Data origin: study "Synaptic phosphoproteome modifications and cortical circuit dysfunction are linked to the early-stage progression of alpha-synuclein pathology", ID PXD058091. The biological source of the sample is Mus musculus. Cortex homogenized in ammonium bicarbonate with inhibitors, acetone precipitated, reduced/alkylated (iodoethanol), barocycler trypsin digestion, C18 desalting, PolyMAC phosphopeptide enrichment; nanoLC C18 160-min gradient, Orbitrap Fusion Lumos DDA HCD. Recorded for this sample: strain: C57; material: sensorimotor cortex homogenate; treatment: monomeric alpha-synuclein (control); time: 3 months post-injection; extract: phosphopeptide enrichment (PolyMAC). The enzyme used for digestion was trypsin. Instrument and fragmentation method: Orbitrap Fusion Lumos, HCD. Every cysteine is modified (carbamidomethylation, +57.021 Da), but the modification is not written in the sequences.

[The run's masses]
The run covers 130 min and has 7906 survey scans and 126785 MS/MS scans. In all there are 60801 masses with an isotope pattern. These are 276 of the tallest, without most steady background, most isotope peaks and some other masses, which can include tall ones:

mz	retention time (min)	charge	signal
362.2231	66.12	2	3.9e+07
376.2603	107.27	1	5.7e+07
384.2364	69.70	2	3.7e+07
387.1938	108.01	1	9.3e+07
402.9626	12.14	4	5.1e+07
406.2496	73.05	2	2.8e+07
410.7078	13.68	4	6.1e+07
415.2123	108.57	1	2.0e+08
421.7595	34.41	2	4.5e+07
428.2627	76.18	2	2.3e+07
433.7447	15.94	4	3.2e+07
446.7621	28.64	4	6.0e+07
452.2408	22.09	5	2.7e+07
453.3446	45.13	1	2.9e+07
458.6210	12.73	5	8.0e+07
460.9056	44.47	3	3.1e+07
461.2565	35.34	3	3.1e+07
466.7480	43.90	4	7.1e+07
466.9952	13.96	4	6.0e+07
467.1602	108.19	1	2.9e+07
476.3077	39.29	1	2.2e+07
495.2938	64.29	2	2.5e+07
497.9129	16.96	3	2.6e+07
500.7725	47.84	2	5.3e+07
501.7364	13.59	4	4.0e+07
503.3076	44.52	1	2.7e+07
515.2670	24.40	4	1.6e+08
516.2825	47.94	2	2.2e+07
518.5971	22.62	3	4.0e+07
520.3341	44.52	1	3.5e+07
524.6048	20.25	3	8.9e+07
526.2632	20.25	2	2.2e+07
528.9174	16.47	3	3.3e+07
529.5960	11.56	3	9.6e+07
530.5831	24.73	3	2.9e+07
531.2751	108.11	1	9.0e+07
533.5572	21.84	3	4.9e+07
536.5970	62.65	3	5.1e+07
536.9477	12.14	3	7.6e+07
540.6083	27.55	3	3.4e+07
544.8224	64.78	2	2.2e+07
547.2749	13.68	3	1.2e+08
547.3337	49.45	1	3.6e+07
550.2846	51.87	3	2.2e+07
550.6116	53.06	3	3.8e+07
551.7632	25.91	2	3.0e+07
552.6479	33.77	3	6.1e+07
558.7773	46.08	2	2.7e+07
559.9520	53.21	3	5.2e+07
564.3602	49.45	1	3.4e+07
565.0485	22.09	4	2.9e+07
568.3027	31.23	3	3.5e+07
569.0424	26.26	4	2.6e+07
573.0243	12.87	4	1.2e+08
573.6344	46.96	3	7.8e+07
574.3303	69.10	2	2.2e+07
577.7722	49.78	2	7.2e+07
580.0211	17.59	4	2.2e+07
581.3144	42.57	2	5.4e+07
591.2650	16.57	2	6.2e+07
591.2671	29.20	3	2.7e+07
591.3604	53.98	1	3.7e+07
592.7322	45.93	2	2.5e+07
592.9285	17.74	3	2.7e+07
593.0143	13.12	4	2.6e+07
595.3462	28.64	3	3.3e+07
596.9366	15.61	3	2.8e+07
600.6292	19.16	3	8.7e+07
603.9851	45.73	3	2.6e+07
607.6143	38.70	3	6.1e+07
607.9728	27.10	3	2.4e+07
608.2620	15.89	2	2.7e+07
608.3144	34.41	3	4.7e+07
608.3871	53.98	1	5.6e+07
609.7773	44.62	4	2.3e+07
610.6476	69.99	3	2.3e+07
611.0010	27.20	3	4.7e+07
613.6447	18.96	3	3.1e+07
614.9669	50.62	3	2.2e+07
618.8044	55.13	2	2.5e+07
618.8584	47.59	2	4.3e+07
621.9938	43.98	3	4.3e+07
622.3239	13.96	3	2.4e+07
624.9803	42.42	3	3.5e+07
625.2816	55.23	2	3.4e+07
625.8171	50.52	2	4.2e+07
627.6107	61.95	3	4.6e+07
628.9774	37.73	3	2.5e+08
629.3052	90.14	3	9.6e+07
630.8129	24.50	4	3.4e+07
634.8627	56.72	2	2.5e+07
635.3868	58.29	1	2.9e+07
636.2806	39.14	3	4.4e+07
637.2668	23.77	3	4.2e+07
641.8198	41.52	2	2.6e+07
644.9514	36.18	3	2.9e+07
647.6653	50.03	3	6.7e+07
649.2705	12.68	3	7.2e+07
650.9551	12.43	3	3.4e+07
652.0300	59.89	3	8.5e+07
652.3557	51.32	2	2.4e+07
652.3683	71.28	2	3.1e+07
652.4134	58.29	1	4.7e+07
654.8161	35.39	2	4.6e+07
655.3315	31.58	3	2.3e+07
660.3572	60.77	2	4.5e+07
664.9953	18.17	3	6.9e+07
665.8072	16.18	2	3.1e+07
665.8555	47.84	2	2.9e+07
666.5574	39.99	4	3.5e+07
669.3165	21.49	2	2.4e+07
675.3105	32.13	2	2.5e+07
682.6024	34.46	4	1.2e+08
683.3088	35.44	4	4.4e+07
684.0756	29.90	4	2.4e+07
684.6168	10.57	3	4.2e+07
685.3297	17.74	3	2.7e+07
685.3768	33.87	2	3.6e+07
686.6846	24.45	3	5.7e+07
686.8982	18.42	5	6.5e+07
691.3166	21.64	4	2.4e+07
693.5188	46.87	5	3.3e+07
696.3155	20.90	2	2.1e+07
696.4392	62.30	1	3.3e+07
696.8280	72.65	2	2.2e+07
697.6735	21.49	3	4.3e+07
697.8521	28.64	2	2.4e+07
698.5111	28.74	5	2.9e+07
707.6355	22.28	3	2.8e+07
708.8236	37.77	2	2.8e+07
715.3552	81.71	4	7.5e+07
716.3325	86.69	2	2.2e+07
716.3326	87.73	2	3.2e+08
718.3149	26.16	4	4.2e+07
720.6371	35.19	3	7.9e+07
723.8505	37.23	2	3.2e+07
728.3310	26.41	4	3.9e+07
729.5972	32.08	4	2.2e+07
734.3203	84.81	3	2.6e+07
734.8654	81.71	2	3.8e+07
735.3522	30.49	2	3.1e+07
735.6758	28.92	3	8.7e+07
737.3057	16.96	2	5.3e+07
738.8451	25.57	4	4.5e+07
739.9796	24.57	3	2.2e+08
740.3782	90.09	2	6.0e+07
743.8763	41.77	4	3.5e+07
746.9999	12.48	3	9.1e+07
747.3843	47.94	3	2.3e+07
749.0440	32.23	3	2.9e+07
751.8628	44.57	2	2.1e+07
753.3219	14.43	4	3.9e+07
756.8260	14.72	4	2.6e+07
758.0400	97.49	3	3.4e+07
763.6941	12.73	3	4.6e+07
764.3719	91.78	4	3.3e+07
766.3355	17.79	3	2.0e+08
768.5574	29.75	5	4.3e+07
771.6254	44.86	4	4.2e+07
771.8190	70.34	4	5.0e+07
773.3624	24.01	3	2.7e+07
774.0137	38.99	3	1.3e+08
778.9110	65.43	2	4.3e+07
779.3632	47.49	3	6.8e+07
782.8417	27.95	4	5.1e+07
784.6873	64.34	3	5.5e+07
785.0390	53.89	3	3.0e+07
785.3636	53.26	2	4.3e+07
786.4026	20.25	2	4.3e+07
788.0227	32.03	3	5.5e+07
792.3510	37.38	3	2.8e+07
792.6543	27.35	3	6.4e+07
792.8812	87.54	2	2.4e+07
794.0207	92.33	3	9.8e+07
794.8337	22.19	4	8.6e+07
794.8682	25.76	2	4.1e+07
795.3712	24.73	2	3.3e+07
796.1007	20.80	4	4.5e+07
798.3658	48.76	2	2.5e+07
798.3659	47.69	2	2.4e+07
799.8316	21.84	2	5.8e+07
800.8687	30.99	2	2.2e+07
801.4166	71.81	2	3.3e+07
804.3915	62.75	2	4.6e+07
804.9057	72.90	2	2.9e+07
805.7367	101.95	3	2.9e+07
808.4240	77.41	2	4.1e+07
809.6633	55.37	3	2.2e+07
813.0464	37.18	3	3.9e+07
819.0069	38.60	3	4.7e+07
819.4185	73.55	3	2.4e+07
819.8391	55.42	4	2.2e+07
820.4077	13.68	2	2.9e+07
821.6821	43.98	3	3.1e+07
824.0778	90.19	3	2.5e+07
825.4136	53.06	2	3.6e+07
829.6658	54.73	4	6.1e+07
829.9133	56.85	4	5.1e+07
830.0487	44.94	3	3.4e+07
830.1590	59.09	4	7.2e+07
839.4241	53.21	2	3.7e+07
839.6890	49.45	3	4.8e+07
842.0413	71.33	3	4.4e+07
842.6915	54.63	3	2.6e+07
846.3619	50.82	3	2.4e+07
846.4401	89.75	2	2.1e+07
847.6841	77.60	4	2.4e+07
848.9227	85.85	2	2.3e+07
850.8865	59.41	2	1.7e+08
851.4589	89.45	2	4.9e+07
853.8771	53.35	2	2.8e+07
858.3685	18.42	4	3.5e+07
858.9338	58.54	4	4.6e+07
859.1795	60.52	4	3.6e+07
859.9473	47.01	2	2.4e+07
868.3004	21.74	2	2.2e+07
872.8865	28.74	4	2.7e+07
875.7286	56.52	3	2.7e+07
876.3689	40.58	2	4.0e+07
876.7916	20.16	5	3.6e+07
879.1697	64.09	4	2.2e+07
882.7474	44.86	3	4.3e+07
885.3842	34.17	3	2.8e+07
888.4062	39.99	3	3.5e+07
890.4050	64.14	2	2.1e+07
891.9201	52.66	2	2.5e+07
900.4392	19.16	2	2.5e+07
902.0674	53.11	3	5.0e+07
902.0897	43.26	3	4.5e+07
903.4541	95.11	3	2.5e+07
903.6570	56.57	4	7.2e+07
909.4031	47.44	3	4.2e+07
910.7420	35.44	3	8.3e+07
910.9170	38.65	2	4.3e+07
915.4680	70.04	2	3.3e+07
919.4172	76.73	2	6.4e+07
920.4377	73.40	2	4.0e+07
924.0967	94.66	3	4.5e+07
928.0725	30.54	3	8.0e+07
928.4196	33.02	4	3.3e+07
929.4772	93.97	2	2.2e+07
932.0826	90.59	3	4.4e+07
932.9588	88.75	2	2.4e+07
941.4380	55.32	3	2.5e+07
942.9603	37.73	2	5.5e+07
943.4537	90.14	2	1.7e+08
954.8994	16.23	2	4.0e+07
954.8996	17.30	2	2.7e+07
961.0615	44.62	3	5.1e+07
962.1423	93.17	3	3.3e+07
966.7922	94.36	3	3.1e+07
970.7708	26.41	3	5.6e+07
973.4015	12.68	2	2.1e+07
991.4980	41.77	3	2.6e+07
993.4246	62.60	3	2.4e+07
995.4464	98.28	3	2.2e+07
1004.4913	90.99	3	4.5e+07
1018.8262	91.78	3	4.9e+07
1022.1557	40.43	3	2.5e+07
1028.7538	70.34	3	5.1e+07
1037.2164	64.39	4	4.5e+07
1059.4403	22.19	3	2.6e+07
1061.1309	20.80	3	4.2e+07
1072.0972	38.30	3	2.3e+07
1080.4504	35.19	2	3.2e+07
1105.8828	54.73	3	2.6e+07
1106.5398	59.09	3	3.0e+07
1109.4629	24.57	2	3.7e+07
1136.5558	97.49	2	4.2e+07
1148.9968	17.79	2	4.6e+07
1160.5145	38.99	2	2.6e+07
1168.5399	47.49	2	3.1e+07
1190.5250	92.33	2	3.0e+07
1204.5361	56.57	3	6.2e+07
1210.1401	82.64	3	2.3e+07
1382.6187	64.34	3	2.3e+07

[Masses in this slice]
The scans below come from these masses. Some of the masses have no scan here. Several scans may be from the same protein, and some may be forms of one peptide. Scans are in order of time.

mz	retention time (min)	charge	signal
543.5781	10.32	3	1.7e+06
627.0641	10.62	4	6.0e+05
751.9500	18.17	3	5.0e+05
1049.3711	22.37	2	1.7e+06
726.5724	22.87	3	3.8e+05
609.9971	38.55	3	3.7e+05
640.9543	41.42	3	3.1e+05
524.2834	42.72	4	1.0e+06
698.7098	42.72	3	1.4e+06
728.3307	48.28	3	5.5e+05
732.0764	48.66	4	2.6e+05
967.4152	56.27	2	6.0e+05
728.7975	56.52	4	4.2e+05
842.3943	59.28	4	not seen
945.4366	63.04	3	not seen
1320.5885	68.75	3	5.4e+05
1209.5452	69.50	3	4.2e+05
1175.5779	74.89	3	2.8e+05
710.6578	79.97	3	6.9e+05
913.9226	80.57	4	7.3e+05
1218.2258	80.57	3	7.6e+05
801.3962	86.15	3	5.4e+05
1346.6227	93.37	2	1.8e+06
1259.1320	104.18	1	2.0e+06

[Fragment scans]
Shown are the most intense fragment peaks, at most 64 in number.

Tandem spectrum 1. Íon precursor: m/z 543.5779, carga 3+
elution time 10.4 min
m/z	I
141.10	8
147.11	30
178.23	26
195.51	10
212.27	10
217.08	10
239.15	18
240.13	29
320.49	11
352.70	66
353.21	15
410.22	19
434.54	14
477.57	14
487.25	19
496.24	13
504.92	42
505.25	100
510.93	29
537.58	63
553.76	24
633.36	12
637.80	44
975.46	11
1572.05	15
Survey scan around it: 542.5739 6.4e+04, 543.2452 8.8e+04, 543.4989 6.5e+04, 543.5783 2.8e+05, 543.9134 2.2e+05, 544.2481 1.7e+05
Match: QKS(+79.97)VDGDDAKSEAAK (0.99)
Protein: Synaptotagmin-6 (Syt6, Q9R0N8)
Annotation: {"y1": 147.11, "internal SE": 217.08, "b2-H2O": 239.15, "b2-NH3": 240.13, "y7++": 352.70, "y8++": 410.22, "y5-H2O": 487.25, "y10++": 496.24, "y5": 505.25, "precursor-H2O+++": 537.58, "y11++": 553.76, "y6": 633.36, "y13-H3PO4++": 637.80}

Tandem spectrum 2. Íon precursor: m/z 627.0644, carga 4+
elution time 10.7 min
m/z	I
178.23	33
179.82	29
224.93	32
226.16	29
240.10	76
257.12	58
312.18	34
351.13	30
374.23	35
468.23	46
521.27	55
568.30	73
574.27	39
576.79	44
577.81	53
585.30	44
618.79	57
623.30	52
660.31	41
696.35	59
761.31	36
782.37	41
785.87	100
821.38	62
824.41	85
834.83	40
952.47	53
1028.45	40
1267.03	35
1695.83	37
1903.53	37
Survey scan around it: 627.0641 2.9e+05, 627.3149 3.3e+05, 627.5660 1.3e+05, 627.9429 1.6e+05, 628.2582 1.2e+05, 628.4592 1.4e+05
Match: KLREEEQQQQQQQQQQQHR (0.99)
Protein: Inner nuclear membrane protein Man1 (Lemd3, Q9WU40)
Annotation: {"y2": 312.18, "y7-NH3++": 468.23, "b8++": 521.27, "y4": 568.30, "y13+++": 574.27, "b9-NH3++": 576.79, "b9++": 585.30, "y15+++": 660.31, "y5": 696.35, "y6": 824.41, "y7": 952.47}

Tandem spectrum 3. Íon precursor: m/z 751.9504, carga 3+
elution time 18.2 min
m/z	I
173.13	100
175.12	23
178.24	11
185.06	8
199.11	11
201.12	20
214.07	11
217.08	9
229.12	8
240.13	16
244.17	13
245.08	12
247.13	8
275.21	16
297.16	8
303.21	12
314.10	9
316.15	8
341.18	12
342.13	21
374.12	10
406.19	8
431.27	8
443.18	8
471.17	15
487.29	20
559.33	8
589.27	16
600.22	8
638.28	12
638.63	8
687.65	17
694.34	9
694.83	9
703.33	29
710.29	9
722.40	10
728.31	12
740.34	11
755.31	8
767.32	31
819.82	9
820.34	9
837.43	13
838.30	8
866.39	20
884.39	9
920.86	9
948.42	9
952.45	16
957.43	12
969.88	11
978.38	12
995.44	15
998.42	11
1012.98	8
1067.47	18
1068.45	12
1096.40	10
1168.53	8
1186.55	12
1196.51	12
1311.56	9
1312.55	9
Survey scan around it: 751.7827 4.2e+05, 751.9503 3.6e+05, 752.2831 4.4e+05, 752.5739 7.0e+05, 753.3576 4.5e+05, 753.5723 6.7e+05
Match: SLDSDES(+79.97)EDEDDDYQQKR (0.95)
Protein: 28 kDa heat- and acid-stable phosphoprotein (Pdap1, Q3UHX2)
Annotation: {"a2": 173.13, "y1": 175.12, "b2": 201.12, "y2": 303.21, "b3": 316.15, "internal EDE": 374.12, "y3": 431.27, "y4": 559.33, "y5": 722.40, "y12-H3PO4++": 755.31, "y13-H3PO4++": 819.82, "y6": 837.43, "y15-H3PO4++": 920.86, "y7": 952.45, "y16-H3PO4++": 978.38, "y8": 1067.47, "y9": 1196.51, "y10": 1311.56, "y10 iso1": 1312.55}

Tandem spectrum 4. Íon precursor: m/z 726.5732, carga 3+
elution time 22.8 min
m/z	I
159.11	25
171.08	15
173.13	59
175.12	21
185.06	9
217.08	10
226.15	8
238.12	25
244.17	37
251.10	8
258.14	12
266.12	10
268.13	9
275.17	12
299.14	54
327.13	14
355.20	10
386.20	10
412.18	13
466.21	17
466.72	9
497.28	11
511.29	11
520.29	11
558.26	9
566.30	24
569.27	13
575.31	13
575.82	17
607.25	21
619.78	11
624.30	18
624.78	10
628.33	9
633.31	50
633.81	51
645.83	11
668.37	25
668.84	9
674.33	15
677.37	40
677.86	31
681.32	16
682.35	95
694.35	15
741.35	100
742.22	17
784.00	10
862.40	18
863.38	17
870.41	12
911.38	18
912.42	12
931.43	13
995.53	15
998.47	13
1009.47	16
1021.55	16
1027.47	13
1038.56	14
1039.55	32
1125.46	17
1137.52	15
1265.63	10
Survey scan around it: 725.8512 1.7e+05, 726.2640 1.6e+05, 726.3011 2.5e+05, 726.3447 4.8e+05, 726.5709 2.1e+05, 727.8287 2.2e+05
Match: S(+79.97)LDSDES(+79.97)EDEDDDYQQK (0.45); else S(+79.97)LDS(+79.97)DESEDEDDDYQQK (0.30); else SLDS(+79.97)DES(+79.97)EDEDDDYQQK (0.15)
Same sequence; the site is what is uncertain.
Protein: 28 kDa heat- and acid-stable phosphoprotein (Pdap1, Q3UHX2)
Annotation (top candidate): {"y2-NH3": 258.14, "y2": 275.17, "y3-NH3": 386.20, "y4": 566.30, "y5": 681.32, "y7": 911.38}

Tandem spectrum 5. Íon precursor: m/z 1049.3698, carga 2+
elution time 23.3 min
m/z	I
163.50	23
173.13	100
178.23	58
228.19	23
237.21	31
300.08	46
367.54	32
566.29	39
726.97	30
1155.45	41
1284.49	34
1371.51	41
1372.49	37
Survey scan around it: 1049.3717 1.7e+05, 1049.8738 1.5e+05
Match: S(+79.97)LDSDESEDEDDDYQQK (0.45); else SLDS(+79.97)DESEDEDDDYQQK (0.40)
Same sequence; the site is what is uncertain.
Protein: 28 kDa heat- and acid-stable phosphoprotein (Pdap1, Q3UHX2)
Annotation (top candidate): {"y4": 566.29, "y9": 1155.45, "y10": 1284.49, "y11": 1371.51}

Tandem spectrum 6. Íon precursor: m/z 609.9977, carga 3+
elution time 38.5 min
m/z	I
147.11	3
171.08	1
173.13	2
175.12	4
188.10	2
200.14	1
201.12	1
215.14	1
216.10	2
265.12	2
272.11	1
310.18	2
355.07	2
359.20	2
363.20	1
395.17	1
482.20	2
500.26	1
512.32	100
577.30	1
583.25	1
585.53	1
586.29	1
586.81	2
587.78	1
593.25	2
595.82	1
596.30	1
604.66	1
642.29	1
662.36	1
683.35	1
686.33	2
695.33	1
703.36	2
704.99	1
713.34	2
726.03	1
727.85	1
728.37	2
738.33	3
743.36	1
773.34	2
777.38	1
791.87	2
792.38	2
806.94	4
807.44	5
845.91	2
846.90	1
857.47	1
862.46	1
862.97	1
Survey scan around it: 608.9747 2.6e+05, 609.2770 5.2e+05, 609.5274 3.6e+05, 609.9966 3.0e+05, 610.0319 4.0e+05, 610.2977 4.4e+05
Match: NTSSNRPLSPHLTIYK (0.90)
Protein: Succinate dehydrogenase cytochrome b560 subunit, mitochondrial (Sdhc, Q9CZB0)
Annotation: {"y1": 147.11, "a2": 188.10, "b2": 216.10, "y2": 310.18, "b11-NH3++": 587.78, "b11++": 596.30, "b6-H2O": 642.29, "b13++": 703.36, "y14++": 806.94, "y14++ iso1": 807.44, "y15++": 857.47}

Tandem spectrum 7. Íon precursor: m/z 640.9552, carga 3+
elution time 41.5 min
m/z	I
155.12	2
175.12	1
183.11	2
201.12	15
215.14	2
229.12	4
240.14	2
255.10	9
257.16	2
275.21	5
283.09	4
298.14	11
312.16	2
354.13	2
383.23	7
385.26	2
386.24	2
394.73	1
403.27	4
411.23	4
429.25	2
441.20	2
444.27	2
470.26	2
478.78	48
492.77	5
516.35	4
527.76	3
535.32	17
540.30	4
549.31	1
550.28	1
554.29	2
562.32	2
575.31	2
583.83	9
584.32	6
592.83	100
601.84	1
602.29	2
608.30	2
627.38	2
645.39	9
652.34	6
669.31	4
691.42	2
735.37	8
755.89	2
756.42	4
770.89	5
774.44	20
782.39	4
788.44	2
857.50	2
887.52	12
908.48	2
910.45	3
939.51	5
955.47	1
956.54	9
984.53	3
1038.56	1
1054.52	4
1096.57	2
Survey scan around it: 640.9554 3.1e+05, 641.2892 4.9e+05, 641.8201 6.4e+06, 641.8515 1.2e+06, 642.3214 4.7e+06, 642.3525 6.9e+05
Match: T(+79.97)VDIYGHVT(+79.97)LMRAQR with an M+1 precursor (0.40); else TVDIY(+79.97)GHVT(+79.97)LMRAQR with an M+1 precursor (0.40); else other (0.20)
Same sequence; the site is what is uncertain.
Protein: Receptor-type tyrosine-protein phosphatase delta (Ptprd, Q64487), if the peptide is right
Annotation (top candidate): {"y1": 175.12, "b2-H3PO4": 183.11, "b3-H3PO4": 298.14, "b4-H3PO4": 411.23, "y8-H3PO4++": 478.78, "y8++": 527.76, "y6": 774.44, "y7": 955.47, "y8-H3PO4": 956.54, "y8": 1054.52}

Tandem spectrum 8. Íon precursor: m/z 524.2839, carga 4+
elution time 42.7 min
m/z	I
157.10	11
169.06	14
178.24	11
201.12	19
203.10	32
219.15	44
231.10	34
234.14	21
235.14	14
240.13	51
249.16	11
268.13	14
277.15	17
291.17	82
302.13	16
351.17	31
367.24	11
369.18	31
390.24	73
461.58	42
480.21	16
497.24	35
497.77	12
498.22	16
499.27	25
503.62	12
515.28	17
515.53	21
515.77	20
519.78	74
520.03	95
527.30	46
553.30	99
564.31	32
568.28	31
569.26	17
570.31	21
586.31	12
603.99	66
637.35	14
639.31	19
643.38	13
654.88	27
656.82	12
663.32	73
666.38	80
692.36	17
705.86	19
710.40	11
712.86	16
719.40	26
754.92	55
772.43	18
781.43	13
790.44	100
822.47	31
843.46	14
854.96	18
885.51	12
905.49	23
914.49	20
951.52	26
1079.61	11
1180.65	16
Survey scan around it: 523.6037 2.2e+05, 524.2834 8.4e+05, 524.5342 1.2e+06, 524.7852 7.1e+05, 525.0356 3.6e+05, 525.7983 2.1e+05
Match: QGVTEAAEKTKEGVLYVGSK (0.99)
Protein: Beta-synuclein (Sncb, Q91ZZ3)
Annotation: {"internal GV": 157.10, "b2-NH3": 169.06, "internal VT": 201.12, "internal TE-CO": 203.10, "internal TE": 231.10, "y2": 234.14, "b3-NH3": 268.13, "y5++": 277.15, "y3": 291.17, "internal TEA": 302.13, "b4-NH3": 369.18, "y4": 390.24, "b5-H2O": 497.24, "b5-NH3": 498.22, "y14+++": 503.62, "precursor-H2O++++": 519.78, "precursor-NH3++++": 520.03, "y15+++": 527.30, "y5": 553.30, "b6-H2O": 568.28, "b6-NH3": 569.26, "y16+++": 570.31, "y17+++": 603.99, "b7-H2O": 639.31, "y12++": 654.88, "b13-NH3++": 656.82, "y6": 666.38, "b14-H2O++": 705.86, "y13-H2O++": 710.40, "y13++": 719.40, "y14++": 754.92, "y15-H2O++": 781.43, "y15++": 790.44, "y8": 822.47, "y16++": 854.96, "y17++": 905.49, "y9": 951.52, "y10": 1079.61, "y11": 1180.65}

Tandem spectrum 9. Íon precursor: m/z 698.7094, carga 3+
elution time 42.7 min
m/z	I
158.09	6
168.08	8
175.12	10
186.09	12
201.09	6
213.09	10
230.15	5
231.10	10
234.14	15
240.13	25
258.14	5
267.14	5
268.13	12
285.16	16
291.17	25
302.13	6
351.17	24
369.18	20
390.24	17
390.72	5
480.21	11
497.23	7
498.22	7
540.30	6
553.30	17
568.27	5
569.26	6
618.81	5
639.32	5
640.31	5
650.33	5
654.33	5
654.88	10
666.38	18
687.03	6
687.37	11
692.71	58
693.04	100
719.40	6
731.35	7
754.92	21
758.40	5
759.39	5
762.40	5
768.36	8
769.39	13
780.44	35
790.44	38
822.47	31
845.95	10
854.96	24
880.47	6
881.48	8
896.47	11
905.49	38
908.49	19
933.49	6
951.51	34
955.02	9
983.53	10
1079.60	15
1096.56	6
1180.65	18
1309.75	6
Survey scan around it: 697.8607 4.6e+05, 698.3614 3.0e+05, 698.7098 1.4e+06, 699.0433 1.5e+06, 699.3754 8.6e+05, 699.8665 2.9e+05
The same neutral mass as scan 8, at another charge and at about the same time. Recurring here: that scan's y10, y11, y12++, y13++, y14++, y15++, y16++ and y17++.
Match: QGVTEAAEKTKEGVLYVGSK (0.99)
Protein: Beta-synuclein (Sncb, Q91ZZ3)
Annotation: {"a2": 158.09, "b2-H2O": 168.08, "b2": 186.09, "internal EA": 201.09, "internal TE-H2O": 213.09, "internal KT": 230.15, "internal TE": 231.10, "y2": 234.14, "internal EK-H2O": 240.13, "internal EK": 258.14, "b3-H2O": 267.14, "b3-NH3": 268.13, "b3": 285.16, "y3": 291.17, "internal TEA": 302.13, "b4-NH3": 369.18, "y4": 390.24, "b5-H2O": 497.23, "b5-NH3": 498.22, "y10++": 540.30, "y5": 553.30, "b6-H2O": 568.27, "b6-NH3": 569.26, "y12++": 654.88, "y6": 666.38, "precursor-H2O+++": 692.71, "precursor-NH3+++": 693.04, "y13++": 719.40, "y14++": 754.92, "b15-H2O++": 762.40, "b8-H2O": 768.36, "y15++": 790.44, "y8": 822.47, "y16-H2O++": 845.95, "y16++": 854.96, "y17-H2O++": 896.47, "y17++": 905.49, "y9-H2O": 933.49, "y9": 951.51, "y18++": 955.02, "y19++": 983.53, "y10": 1079.60, "y11": 1180.65}

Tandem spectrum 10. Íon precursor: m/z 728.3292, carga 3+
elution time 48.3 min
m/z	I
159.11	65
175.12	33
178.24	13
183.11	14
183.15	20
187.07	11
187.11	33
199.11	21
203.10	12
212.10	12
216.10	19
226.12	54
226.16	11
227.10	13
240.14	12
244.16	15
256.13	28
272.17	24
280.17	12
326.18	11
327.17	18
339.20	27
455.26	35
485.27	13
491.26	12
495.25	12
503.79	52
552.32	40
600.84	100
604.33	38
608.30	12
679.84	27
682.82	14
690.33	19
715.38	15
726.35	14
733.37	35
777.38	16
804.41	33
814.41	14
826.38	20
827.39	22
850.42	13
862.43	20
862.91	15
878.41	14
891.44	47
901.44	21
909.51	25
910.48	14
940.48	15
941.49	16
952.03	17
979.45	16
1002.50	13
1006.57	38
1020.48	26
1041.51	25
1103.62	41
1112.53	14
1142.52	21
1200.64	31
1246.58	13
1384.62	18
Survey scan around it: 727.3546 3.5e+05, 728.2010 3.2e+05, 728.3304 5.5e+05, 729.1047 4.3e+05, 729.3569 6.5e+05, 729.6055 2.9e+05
Match: SVSAPQISS(+79.97)PEESAEGADTIK (0.50); else SVS(+79.97)APQISSPEESAEGADTIK (0.25); else SVSAPQIS(+79.97)SPEESAEGADTIK (0.15); else other (0.10)
Same sequence; the site is what is uncertain.
Protein: Protein FAM135B (Fam135b, Q9DAI6)
Annotation (top candidate): {"a2": 159.11, "b2": 187.11, "b3-H2O": 256.13, "b4-H2O": 327.17, "internal PQI": 339.20, "y6": 604.33, "y7": 733.37, "y8": 804.41, "y9": 891.44, "y10": 1020.48, "y12": 1246.58}

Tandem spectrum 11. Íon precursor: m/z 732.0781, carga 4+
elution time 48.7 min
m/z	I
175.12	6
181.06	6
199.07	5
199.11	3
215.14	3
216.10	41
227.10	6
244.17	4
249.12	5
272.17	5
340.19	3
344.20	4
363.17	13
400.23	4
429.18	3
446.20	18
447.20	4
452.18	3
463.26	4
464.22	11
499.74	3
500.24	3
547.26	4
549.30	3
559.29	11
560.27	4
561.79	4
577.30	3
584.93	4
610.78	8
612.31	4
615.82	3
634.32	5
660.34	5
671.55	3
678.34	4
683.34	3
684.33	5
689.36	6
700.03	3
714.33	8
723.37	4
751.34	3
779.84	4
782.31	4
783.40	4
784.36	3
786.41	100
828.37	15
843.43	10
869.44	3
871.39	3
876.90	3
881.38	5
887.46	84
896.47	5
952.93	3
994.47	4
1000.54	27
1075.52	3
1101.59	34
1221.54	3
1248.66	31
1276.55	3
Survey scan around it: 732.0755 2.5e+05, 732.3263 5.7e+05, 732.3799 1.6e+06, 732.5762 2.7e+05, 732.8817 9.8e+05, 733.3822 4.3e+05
Match: KPPAFYNSTS(+79.97)PPGPQFEESSHCPQR (0.55); else KPPAFYNS(+79.97)TSPPGPQFEESSHCPQR (0.15); else KPPAFYNST(+79.97)SPPGPQFEESSHCPQR (0.10); else KPPAFY(+79.97)NSTSPPGPQFEESSHCPQR (0.05)
Same sequence; the site is what is uncertain.
Protein: Zinc finger CCCH domain-containing protein 6 (Zc3h6, Q8BYK8)
Annotation (top candidate): {"y1": 175.12, "y3": 400.23, "y15+++": 584.93, "y12++": 751.34, "y13++": 779.84, "y6": 784.36, "y14++": 828.37, "y7": 871.39, "y15++": 876.90, "b10-H3PO4": 1075.52, "y10": 1276.55}
Apparently also in the isolation window: SQFTITPGSEQIR, charge 2, m/z 732.38; its peaks: b2 216.10, b3 363.17, b4 464.22, b5 577.30, b6 678.34, y6 689.36, y7 786.41, y8 887.46, y9 1000.54, y10 1101.59

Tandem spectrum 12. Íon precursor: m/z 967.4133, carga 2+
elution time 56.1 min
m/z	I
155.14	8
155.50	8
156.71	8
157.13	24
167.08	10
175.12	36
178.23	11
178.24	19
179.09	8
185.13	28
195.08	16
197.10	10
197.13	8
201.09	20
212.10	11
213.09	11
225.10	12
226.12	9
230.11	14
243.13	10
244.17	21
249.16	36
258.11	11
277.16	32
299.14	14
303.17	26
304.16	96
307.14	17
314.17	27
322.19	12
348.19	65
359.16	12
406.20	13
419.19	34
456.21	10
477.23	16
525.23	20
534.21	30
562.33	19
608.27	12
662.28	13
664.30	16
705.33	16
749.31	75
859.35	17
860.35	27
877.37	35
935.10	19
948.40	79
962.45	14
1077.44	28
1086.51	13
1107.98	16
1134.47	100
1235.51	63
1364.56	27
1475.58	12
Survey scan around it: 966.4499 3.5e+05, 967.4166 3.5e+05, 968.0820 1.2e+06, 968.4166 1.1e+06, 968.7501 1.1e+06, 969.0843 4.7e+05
Match: GVSPTQETGEAQSQDDER (0.90)
Protein: Myotubularin-related protein 5 (Sbf1, Q6ZPE2)
Annotation: {"y1": 175.12, "internal EA": 201.09, "internal TQ-H2O": 212.10, "b3-H2O": 226.12, "internal TQ": 230.11, "internal QE": 258.11, "y2": 304.16, "internal TQE": 359.16, "y3": 419.19, "internal PTQE": 456.21, "y4": 534.21, "y5": 662.28, "y6": 749.31, "y7-H2O": 859.35, "y7": 877.37, "y8": 948.40, "y9": 1077.44, "y10": 1134.47, "y11": 1235.51, "y12": 1364.56, "y13-NH3": 1475.58}

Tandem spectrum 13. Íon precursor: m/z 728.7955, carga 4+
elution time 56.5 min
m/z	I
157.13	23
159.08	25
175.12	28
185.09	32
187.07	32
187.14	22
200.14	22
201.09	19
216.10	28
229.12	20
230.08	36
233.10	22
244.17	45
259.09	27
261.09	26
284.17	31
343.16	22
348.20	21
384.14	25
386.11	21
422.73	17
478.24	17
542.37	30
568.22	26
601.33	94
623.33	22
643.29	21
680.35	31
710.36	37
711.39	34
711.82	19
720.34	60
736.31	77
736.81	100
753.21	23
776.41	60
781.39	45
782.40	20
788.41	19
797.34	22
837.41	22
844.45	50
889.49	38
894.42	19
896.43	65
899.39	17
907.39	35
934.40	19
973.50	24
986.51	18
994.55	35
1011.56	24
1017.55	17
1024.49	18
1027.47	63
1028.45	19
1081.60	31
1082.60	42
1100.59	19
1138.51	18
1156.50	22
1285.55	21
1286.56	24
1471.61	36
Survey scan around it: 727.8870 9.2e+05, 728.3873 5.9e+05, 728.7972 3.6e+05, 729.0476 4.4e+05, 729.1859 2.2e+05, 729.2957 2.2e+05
Match: MNCS(+79.97)PTSQIDNIGEEEMDASTTHHK (0.80); else MNCSPTS(+79.97)QIDNIGEEEMDASTTHHK (0.05); else other (0.15)
Same sequence; the site is what is uncertain.
Protein: RAC-gamma serine/threonine-protein kinase (Akt3, Q9WUA6)
Annotation (top candidate): {"y2": 284.17, "y9+++": 343.16, "y5": 623.33, "y11++": 643.29, "y6": 710.36, "y13++": 736.31, "y13++ iso1": 736.81, "b6-H2O": 753.21, "y7": 781.39, "y8": 896.43, "y16++": 907.39, "y9": 1027.47, "y10-H2O": 1138.51, "y10": 1156.50, "y11": 1285.55, "y11 iso1": 1286.56, "y13": 1471.61}

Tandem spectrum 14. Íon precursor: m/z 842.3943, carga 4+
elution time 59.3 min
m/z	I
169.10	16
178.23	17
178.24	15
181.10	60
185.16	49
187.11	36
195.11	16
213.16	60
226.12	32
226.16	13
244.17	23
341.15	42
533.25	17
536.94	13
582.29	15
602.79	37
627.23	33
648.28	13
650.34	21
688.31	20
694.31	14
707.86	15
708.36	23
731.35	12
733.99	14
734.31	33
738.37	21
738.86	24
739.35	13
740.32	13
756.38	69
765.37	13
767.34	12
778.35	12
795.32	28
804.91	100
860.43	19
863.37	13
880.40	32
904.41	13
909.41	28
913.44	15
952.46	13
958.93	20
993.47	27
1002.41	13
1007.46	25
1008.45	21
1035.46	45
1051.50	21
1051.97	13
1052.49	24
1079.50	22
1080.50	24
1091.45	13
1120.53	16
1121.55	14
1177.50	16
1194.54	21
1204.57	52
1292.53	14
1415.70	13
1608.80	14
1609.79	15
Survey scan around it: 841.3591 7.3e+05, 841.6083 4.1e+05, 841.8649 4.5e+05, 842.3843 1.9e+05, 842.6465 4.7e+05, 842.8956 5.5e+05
Match: TS(+79.97)PGEERGPWPQDLQPPPLPGHHKDEQEK (0.75); else T(+79.97)SPGEERGPWPQDLQPPPLPGHHKDEQEK (0.15)
Same sequence; the site is what is uncertain.
Protein: Spectrin beta chain (Sptb, Q3UGX2)
Annotation (top candidate): {"internal PQD": 341.15, "y4": 533.25, "y14+++": 536.94, "internal PQDLQ": 582.29, "y10++": 602.79, "y5": 648.28, "y12++": 707.86, "y12++ iso1": 708.36, "y13++": 756.38, "y14++": 804.91, "y15-NH3++": 860.43, "y7": 913.44, "b10-H3PO4": 1079.50, "b10-H3PO4 iso1": 1080.50, "y10": 1204.57, "y14": 1608.80}

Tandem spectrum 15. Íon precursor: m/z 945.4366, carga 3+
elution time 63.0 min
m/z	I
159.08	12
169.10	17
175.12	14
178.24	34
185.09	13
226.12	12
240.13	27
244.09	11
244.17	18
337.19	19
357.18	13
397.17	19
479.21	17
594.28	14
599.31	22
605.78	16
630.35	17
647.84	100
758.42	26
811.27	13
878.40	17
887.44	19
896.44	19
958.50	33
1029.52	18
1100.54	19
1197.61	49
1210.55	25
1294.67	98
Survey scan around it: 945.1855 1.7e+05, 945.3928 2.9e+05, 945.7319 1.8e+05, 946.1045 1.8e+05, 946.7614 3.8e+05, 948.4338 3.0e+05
Match: QMHVSS(+79.97)VDYGNELPPAAAEQPTSIGR (0.40); else QMHVS(+79.97)SVDYGNELPPAAAEQPTSIGR (0.35); else QMHVSSVDY(+79.97)GNELPPAAAEQPTSIGR (0.15)
Same sequence; the site is what is uncertain.
Protein: Synaptotagmin-6 (Syt6, Q9R0N8)
Annotation (top candidate): {"internal PA": 169.10, "y1": 175.12, "internal QP": 226.12, "internal PAA": 240.13, "internal NE": 244.09, "internal PPAA": 337.19, "b3": 397.17, "b4-NH3": 479.21, "y12++": 599.31, "y6": 630.35, "y13++": 647.84, "y7": 758.42, "y9": 958.50, "y10": 1029.52, "y12": 1197.61, "y23-H2O++": 1210.55, "y13": 1294.67}

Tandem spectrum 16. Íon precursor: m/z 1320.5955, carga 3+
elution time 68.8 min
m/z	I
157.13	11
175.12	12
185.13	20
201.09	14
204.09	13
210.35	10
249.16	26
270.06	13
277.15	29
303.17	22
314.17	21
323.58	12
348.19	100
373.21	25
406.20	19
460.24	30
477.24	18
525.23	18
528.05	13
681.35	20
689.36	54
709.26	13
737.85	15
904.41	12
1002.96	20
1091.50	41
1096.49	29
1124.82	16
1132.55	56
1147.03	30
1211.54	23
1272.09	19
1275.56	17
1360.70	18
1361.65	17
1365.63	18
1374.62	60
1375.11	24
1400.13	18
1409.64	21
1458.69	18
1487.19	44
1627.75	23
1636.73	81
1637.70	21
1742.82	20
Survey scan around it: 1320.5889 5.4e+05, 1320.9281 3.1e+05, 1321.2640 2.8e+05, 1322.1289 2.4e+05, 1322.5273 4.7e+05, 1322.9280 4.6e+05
Match: ALYLEPSDGVS(+79.97)PTQETGEAQSQDDERSALDVASEQR with an M+1 precursor (0.30); else ALYLEPSDGVSPT(+79.97)QETGEAQSQDDERSALDVASEQR with an M+1 precursor (0.10); else ALYLEPSDGVSPTQET(+79.97)GEAQSQDDERSALDVASEQR with an M+1 precursor (0.05); else ALYLEPS(+79.97)DGVSPTQETGEAQSQDDERSALDVASEQR with an M+1 precursor (0.05); else other (0.50)
Same sequence; the site is what is uncertain.
Protein: Myotubularin-related protein 5 (Sbf1, Q6ZPE2), if the peptide is right
Annotation (top candidate): {"a2": 157.13, "y1": 175.12, "b2": 185.13, "y2": 303.17, "b3": 348.19, "internal YLE": 406.20, "y6": 689.36, "y18++": 1002.96, "y12": 1360.70, "y25-NH3++": 1365.63, "y13-NH3": 1458.69}

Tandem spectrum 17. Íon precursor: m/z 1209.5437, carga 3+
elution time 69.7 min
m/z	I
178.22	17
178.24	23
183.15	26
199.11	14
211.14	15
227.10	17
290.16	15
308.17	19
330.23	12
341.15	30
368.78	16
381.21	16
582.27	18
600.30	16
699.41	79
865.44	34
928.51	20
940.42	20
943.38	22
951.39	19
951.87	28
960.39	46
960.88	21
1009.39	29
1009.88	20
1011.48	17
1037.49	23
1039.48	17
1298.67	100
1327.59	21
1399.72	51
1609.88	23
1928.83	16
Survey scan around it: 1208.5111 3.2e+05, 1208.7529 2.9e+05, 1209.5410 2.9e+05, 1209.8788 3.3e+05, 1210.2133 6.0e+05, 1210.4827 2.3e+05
Match: GIHNFRAS(+79.97)GDYDNDCTNPITPLCTQPDQVIK (0.85); else other (0.15)
Protein: WD repeat-containing protein 48 (Wdr48, Q8BH57)
Annotation: {"internal PI-CO": 183.15, "internal TP": 199.11, "internal PI": 211.14, "b3-H2O": 290.16, "b3": 308.17, "internal QPD": 341.15, "y6": 699.41, "b8-H3PO4": 865.44, "y8": 928.51, "b17-H3PO4++": 960.39, "b17++": 1009.39, "b10-H3PO4": 1037.49, "y11": 1298.67, "y12": 1399.72, "y14": 1609.88}

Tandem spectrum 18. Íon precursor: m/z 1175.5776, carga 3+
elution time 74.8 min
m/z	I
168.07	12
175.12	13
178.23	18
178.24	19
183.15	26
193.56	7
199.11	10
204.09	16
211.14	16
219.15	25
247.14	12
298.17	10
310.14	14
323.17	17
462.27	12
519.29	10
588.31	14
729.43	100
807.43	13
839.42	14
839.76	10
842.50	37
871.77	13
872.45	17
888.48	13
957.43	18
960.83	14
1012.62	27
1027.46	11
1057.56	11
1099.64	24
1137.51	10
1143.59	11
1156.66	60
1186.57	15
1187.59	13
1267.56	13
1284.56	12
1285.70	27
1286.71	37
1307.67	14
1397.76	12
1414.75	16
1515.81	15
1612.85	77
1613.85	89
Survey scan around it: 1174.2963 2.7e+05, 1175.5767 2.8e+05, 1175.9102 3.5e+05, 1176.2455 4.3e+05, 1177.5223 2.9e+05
Match: FVSDS(+79.97)PKDAKEPLSTTEPTEEGSGILPLGSVTR (0.70); else FVS(+79.97)DSPKDAKEPLSTTEPTEEGSGILPLGSVTR (0.15); else other (0.15)
Same sequence; the site is what is uncertain.
Protein: Myosin phosphatase Rho-interacting protein (Mprip, Q5SWZ5)
Annotation (top candidate): {"y1": 175.12, "internal PL-CO": 183.15, "internal PT": 199.11, "internal PL": 211.14, "a2": 219.15, "b2": 247.14, "internal PLS": 298.17, "y4": 462.27, "y5": 519.29, "y7": 729.43, "y8": 842.50, "y10": 1012.62, "y11": 1099.64, "b10-H2O": 1137.51, "y12": 1156.66, "b11-H3PO4": 1186.57, "b11": 1284.56, "y13": 1285.70, "y14": 1414.75, "y15": 1515.81, "y16": 1612.85, "y16 iso1": 1613.85}

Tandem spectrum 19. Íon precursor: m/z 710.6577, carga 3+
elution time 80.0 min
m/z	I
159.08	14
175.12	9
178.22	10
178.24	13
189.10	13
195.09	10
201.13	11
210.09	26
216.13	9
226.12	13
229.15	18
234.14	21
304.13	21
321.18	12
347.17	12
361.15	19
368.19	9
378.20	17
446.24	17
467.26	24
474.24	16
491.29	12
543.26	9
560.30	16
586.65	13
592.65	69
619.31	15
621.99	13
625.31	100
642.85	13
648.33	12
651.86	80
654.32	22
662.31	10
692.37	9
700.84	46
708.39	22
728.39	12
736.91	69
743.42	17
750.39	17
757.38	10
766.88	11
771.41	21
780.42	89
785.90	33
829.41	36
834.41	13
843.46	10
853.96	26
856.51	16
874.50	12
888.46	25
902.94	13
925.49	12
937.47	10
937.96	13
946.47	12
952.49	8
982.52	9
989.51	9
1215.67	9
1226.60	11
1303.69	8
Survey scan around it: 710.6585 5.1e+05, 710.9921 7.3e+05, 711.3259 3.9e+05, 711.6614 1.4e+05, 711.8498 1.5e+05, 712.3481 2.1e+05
Match: ASS(+79.97)FSGISILTRGDS(+79.97)IGSSK (0.75); else AS(+79.97)SFSGISILTRGDS(+79.97)IGSSK (0.20)
Same sequence; the site is what is uncertain.
Protein: R3H domain-containing protein 2 (R3hdm2, Q80TM6)
Annotation (top candidate): {"b2": 159.08, "internal IS": 201.13, "y2-H2O": 216.13, "y2": 234.14, "y3": 321.18, "y4": 378.20, "y5": 491.29, "y6-H3PO4": 560.30, "y13-H3PO4++": 651.86, "y13++": 700.84, "y14-H3PO4++": 708.39, "y15-H3PO4++": 736.91, "y14++": 757.38, "y16-H3PO4++": 780.42, "y15++": 785.90, "y16++": 829.41, "y17-H3PO4++": 853.96, "y9-H3PO4": 888.46, "y17++": 902.94, "y18-H3PO4++": 937.47, "y10-H3PO4": 989.51, "y12-H3PO4": 1215.67}

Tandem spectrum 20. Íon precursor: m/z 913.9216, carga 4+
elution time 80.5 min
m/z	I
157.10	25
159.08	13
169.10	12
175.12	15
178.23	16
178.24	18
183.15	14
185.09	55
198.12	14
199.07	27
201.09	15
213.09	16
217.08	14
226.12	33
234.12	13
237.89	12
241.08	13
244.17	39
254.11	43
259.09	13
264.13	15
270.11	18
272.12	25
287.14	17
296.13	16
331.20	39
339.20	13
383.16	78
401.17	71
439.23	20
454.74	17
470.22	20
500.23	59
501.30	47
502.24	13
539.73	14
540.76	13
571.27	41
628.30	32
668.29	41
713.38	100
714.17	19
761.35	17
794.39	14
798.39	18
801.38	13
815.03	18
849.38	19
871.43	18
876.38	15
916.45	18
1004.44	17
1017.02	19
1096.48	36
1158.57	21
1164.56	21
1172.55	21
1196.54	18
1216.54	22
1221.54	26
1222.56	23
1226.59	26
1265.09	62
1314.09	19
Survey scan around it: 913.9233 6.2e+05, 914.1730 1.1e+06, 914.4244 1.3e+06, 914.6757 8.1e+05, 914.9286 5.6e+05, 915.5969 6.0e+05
Match: (+42.01)-AASEVAGLGAGTPSPSESSALCASKSDES(+79.97)LPDGLSPK (0.40); else (+42.01)-AASEVAGLGAGTPSPSESSALCASKS(+79.97)DESLPDGLSPK (0.15); else (+42.01)-AASEVAGLGAGTPSPSES(+79.97)SALCASKSDESLPDGLSPK (0.10); else (+42.01)-AASEVAGLGAGTPSPSESS(+79.97)ALCASKSDESLPDGLSPK (0.10); else other (0.25)
Same sequence; the site is what is uncertain.
Protein: RING finger protein 214 (Rnf214, Q8BFU3), if the peptide is right
Annotation (top candidate): {"a2": 157.10, "internal AS": 159.08, "b2": 185.09, "internal SE-H2O": 199.07, "internal PD": 213.09, "internal SE": 217.08, "y2": 244.17, "b3-H2O": 254.11, "internal PDG": 270.11, "b3": 272.12, "y3": 331.20, "b4-H2O": 383.16, "b4": 401.17, "internal PDGLS": 470.22, "b5": 500.23, "y5": 501.30, "b6": 571.27, "b7": 628.30, "y7": 713.38, "y14-H2O++": 761.35, "b9": 798.39, "y23-H3PO4++": 1172.55, "y23++": 1221.54, "y12-H3PO4": 1226.59}

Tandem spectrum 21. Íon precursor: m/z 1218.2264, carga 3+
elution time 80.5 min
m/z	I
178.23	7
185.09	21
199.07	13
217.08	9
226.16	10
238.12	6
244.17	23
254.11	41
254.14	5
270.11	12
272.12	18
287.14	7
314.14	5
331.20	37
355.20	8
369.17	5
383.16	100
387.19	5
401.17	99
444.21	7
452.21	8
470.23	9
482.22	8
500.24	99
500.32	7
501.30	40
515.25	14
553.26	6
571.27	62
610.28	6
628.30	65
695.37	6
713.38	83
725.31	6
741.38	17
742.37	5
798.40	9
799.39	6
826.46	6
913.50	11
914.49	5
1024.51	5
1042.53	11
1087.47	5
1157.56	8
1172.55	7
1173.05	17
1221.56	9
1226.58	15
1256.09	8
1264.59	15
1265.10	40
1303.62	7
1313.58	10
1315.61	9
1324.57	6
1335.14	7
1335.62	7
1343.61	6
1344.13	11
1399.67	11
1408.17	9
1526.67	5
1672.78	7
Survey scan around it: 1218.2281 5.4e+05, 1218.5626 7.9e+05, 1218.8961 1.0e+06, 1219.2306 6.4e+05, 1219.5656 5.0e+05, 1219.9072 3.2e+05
Match: (+42.01)-AASEVAGLGAGTPSPSESSALCASKS(+79.97)DESLPDGLSPK (0.90)
Protein: RING finger protein 214 (Rnf214, Q8BFU3)
Annotation: {"b2": 185.09, "internal SE-H2O": 199.07, "internal SE": 217.08, "y2-H2O": 226.16, "y2": 244.17, "b3-H2O": 254.11, "internal PDG": 270.11, "b3": 272.12, "internal GAGT": 287.14, "y3": 331.20, "internal GLSP": 355.20, "b4-H2O": 383.16, "internal ASEV": 387.19, "b4": 401.17, "internal PDGLS": 470.23, "b5-H2O": 482.22, "b5": 500.24, "y5": 501.30, "b6-H2O": 553.26, "b6": 571.27, "b7-H2O": 610.28, "b7": 628.30, "y7-H2O": 695.37, "y7": 713.38, "b8": 741.38, "b9": 798.40, "y8": 826.46, "y9": 913.50, "y11": 1157.56, "y23-H3PO4++": 1172.55, "y23-H3PO4++ iso1": 1173.05, "y23++": 1221.56, "y12-H3PO4": 1226.58, "y25-H3PO4++": 1264.59, "y25-H3PO4++ iso1": 1265.10, "y25++": 1313.58, "y12": 1324.57, "y16-H3PO4": 1672.78}

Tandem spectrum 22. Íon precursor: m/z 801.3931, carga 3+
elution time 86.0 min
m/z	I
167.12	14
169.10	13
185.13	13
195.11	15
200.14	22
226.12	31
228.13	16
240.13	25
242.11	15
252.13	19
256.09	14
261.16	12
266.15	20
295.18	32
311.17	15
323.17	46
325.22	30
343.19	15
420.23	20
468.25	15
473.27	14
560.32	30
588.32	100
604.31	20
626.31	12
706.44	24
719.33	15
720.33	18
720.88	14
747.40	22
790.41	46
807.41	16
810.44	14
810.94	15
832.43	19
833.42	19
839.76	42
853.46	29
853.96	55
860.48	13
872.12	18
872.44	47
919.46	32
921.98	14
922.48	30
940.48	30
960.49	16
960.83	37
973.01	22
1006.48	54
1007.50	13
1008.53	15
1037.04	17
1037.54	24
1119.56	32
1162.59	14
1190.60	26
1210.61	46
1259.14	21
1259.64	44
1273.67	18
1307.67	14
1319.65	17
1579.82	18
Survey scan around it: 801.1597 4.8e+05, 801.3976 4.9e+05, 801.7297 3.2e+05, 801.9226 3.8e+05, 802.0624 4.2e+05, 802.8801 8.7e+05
Match: GLS(+79.97)LDSAVPEDHQLLGSLTQNK (0.75); else GLSLDS(+79.97)AVPEDHQLLGSLTQNK (0.15)
Same sequence; the site is what is uncertain.
Protein: Tryptophan 5-hydroxylase 2 (Tph2, Q8CGV2)
Annotation (top candidate): {"y3++": 195.11, "b3-H3PO4": 240.13, "y2": 261.16, "b5-H3PO4": 468.25, "b7-H3PO4": 626.31, "y7": 747.40, "y14++": 790.41, "y8": 860.48, "y14": 1579.82}
Apparently also in the isolation window: LAVEALSSLDGDLSGR, charge 2, m/z 801.92; its peaks: b2 185.13, y6 604.31, y7 719.33, y10 1006.48, y11 1119.56, y12 1190.60, y13 1319.65

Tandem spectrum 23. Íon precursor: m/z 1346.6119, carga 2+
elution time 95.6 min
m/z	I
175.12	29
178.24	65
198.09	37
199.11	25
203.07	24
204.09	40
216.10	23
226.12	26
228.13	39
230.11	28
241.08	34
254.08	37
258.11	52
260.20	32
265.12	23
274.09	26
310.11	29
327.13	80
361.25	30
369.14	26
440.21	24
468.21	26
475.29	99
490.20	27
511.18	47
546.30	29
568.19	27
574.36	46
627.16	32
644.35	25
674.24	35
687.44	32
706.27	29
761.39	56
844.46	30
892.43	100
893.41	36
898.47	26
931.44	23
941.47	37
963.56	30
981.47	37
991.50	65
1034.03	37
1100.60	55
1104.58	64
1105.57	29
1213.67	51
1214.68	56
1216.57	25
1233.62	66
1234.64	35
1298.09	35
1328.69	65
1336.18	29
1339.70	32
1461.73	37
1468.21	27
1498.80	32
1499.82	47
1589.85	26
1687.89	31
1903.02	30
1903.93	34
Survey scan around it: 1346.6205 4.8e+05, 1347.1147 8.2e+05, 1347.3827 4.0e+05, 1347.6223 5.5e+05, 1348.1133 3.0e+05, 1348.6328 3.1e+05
Match: DSS(+79.97)QEYTDSTGIDLHEFLVNTLK (0.70); else DS(+79.97)SQEYTDSTGIDLHEFLVNTLK (0.10); else DSSQEY(+79.97)TDSTGIDLHEFLVNTLK (0.05)
Same sequence; the site is what is uncertain.
Protein: R3H domain-containing protein 2 (R3hdm2, Q80TM6)
Annotation (top candidate): {"b2": 203.07, "y2": 260.20, "y3": 361.25, "y4": 475.29, "y5": 574.36, "b5": 627.16, "y6": 687.44, "y8": 963.56, "y9": 1100.60, "y10": 1213.67, "y10 iso1": 1214.68, "y13": 1498.80}

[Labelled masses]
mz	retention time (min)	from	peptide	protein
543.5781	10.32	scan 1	QKS(+79.97)VDGDDAKSEAAK	Syt6
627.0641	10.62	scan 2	KLREEEQQQQQQQQQQQHR	Lemd3
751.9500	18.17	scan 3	SLDSDES(+79.97)EDEDDDYQQKR	Pdap1
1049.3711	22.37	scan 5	S(+79.97)LDSDESEDEDDDYQQK (site uncertain)	Pdap1
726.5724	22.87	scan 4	S(+79.97)LDSDES(+79.97)EDEDDDYQQK (site uncertain)	Pdap1
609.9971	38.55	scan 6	NTSSNRPLSPHLTIYK	Sdhc
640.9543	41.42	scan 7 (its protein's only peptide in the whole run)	T(+79.97)VDIYGHVT(+79.97)LMRAQR with an M+1 precursor (only a guess)	Ptprd, if the peptide is right (rests on one peptide)
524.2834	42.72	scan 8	QGVTEAAEKTKEGVLYVGSK	Sncb
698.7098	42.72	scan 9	QGVTEAAEKTKEGVLYVGSK	Sncb
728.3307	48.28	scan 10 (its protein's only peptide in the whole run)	SVSAPQISS(+79.97)PEESAEGADTIK (site uncertain)	Fam135b (rests on one peptide)
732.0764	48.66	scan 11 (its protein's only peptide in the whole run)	KPPAFYNSTS(+79.97)PPGPQFEESSHCPQR (site uncertain)	Zc3h6 (rests on one peptide)
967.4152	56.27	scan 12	GVSPTQETGEAQSQDDER	Sbf1
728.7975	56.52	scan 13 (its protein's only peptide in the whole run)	MNCS(+79.97)PTSQIDNIGEEEMDASTTHHK (site uncertain)	Akt3 (rests on one peptide)
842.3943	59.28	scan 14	TS(+79.97)PGEERGPWPQDLQPPPLPGHHKDEQEK (site uncertain)	Sptb
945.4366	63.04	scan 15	QMHVSS(+79.97)VDYGNELPPAAAEQPTSIGR (site uncertain)	Syt6
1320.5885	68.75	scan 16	ALYLEPSDGVS(+79.97)PTQETGEAQSQDDERSALDVASEQR with an M+1 precursor (only a guess)	Sbf1, if the peptide is right
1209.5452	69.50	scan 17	GIHNFRAS(+79.97)GDYDNDCTNPITPLCTQPDQVIK	Wdr48
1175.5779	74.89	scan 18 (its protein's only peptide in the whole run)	FVSDS(+79.97)PKDAKEPLSTTEPTEEGSGILPLGSVTR (site uncertain)	Mprip (rests on one peptide)
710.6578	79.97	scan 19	ASS(+79.97)FSGISILTRGDS(+79.97)IGSSK (site uncertain)	R3hdm2
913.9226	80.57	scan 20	(+42.01)-AASEVAGLGAGTPSPSESSALCASKSDES(+79.97)LPDGLSPK (only a guess)	Rnf214, if the peptide is right
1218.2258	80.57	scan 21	(+42.01)-AASEVAGLGAGTPSPSESSALCASKS(+79.97)DESLPDGLSPK	Rnf214
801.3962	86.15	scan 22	GLS(+79.97)LDSAVPEDHQLLGSLTQNK (site uncertain)	Tph2
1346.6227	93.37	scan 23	DSS(+79.97)QEYTDSTGIDLHEFLVNTLK (site uncertain)	R3hdm2
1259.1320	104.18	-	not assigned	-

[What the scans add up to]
- Scans 1 and 15: 2 peptides of Synaptotagmin-6 (Syt6, Q9R0N8). These scans cover residues 182-207 and 215-229 of its 511 residues.
- Scans 3, 4 and 5: 2 peptides of 28 kDa heat- and acid-stable phosphoprotein (Pdap1, Q3UHX2). These scans cover residues 57-74 of its 181 residues.
- Scans 19 and 23: 2 peptides of R3H domain-containing protein 2 (R3hdm2, Q80TM6). These scans cover residues 141-163 and 379-398 of its 1044 residues.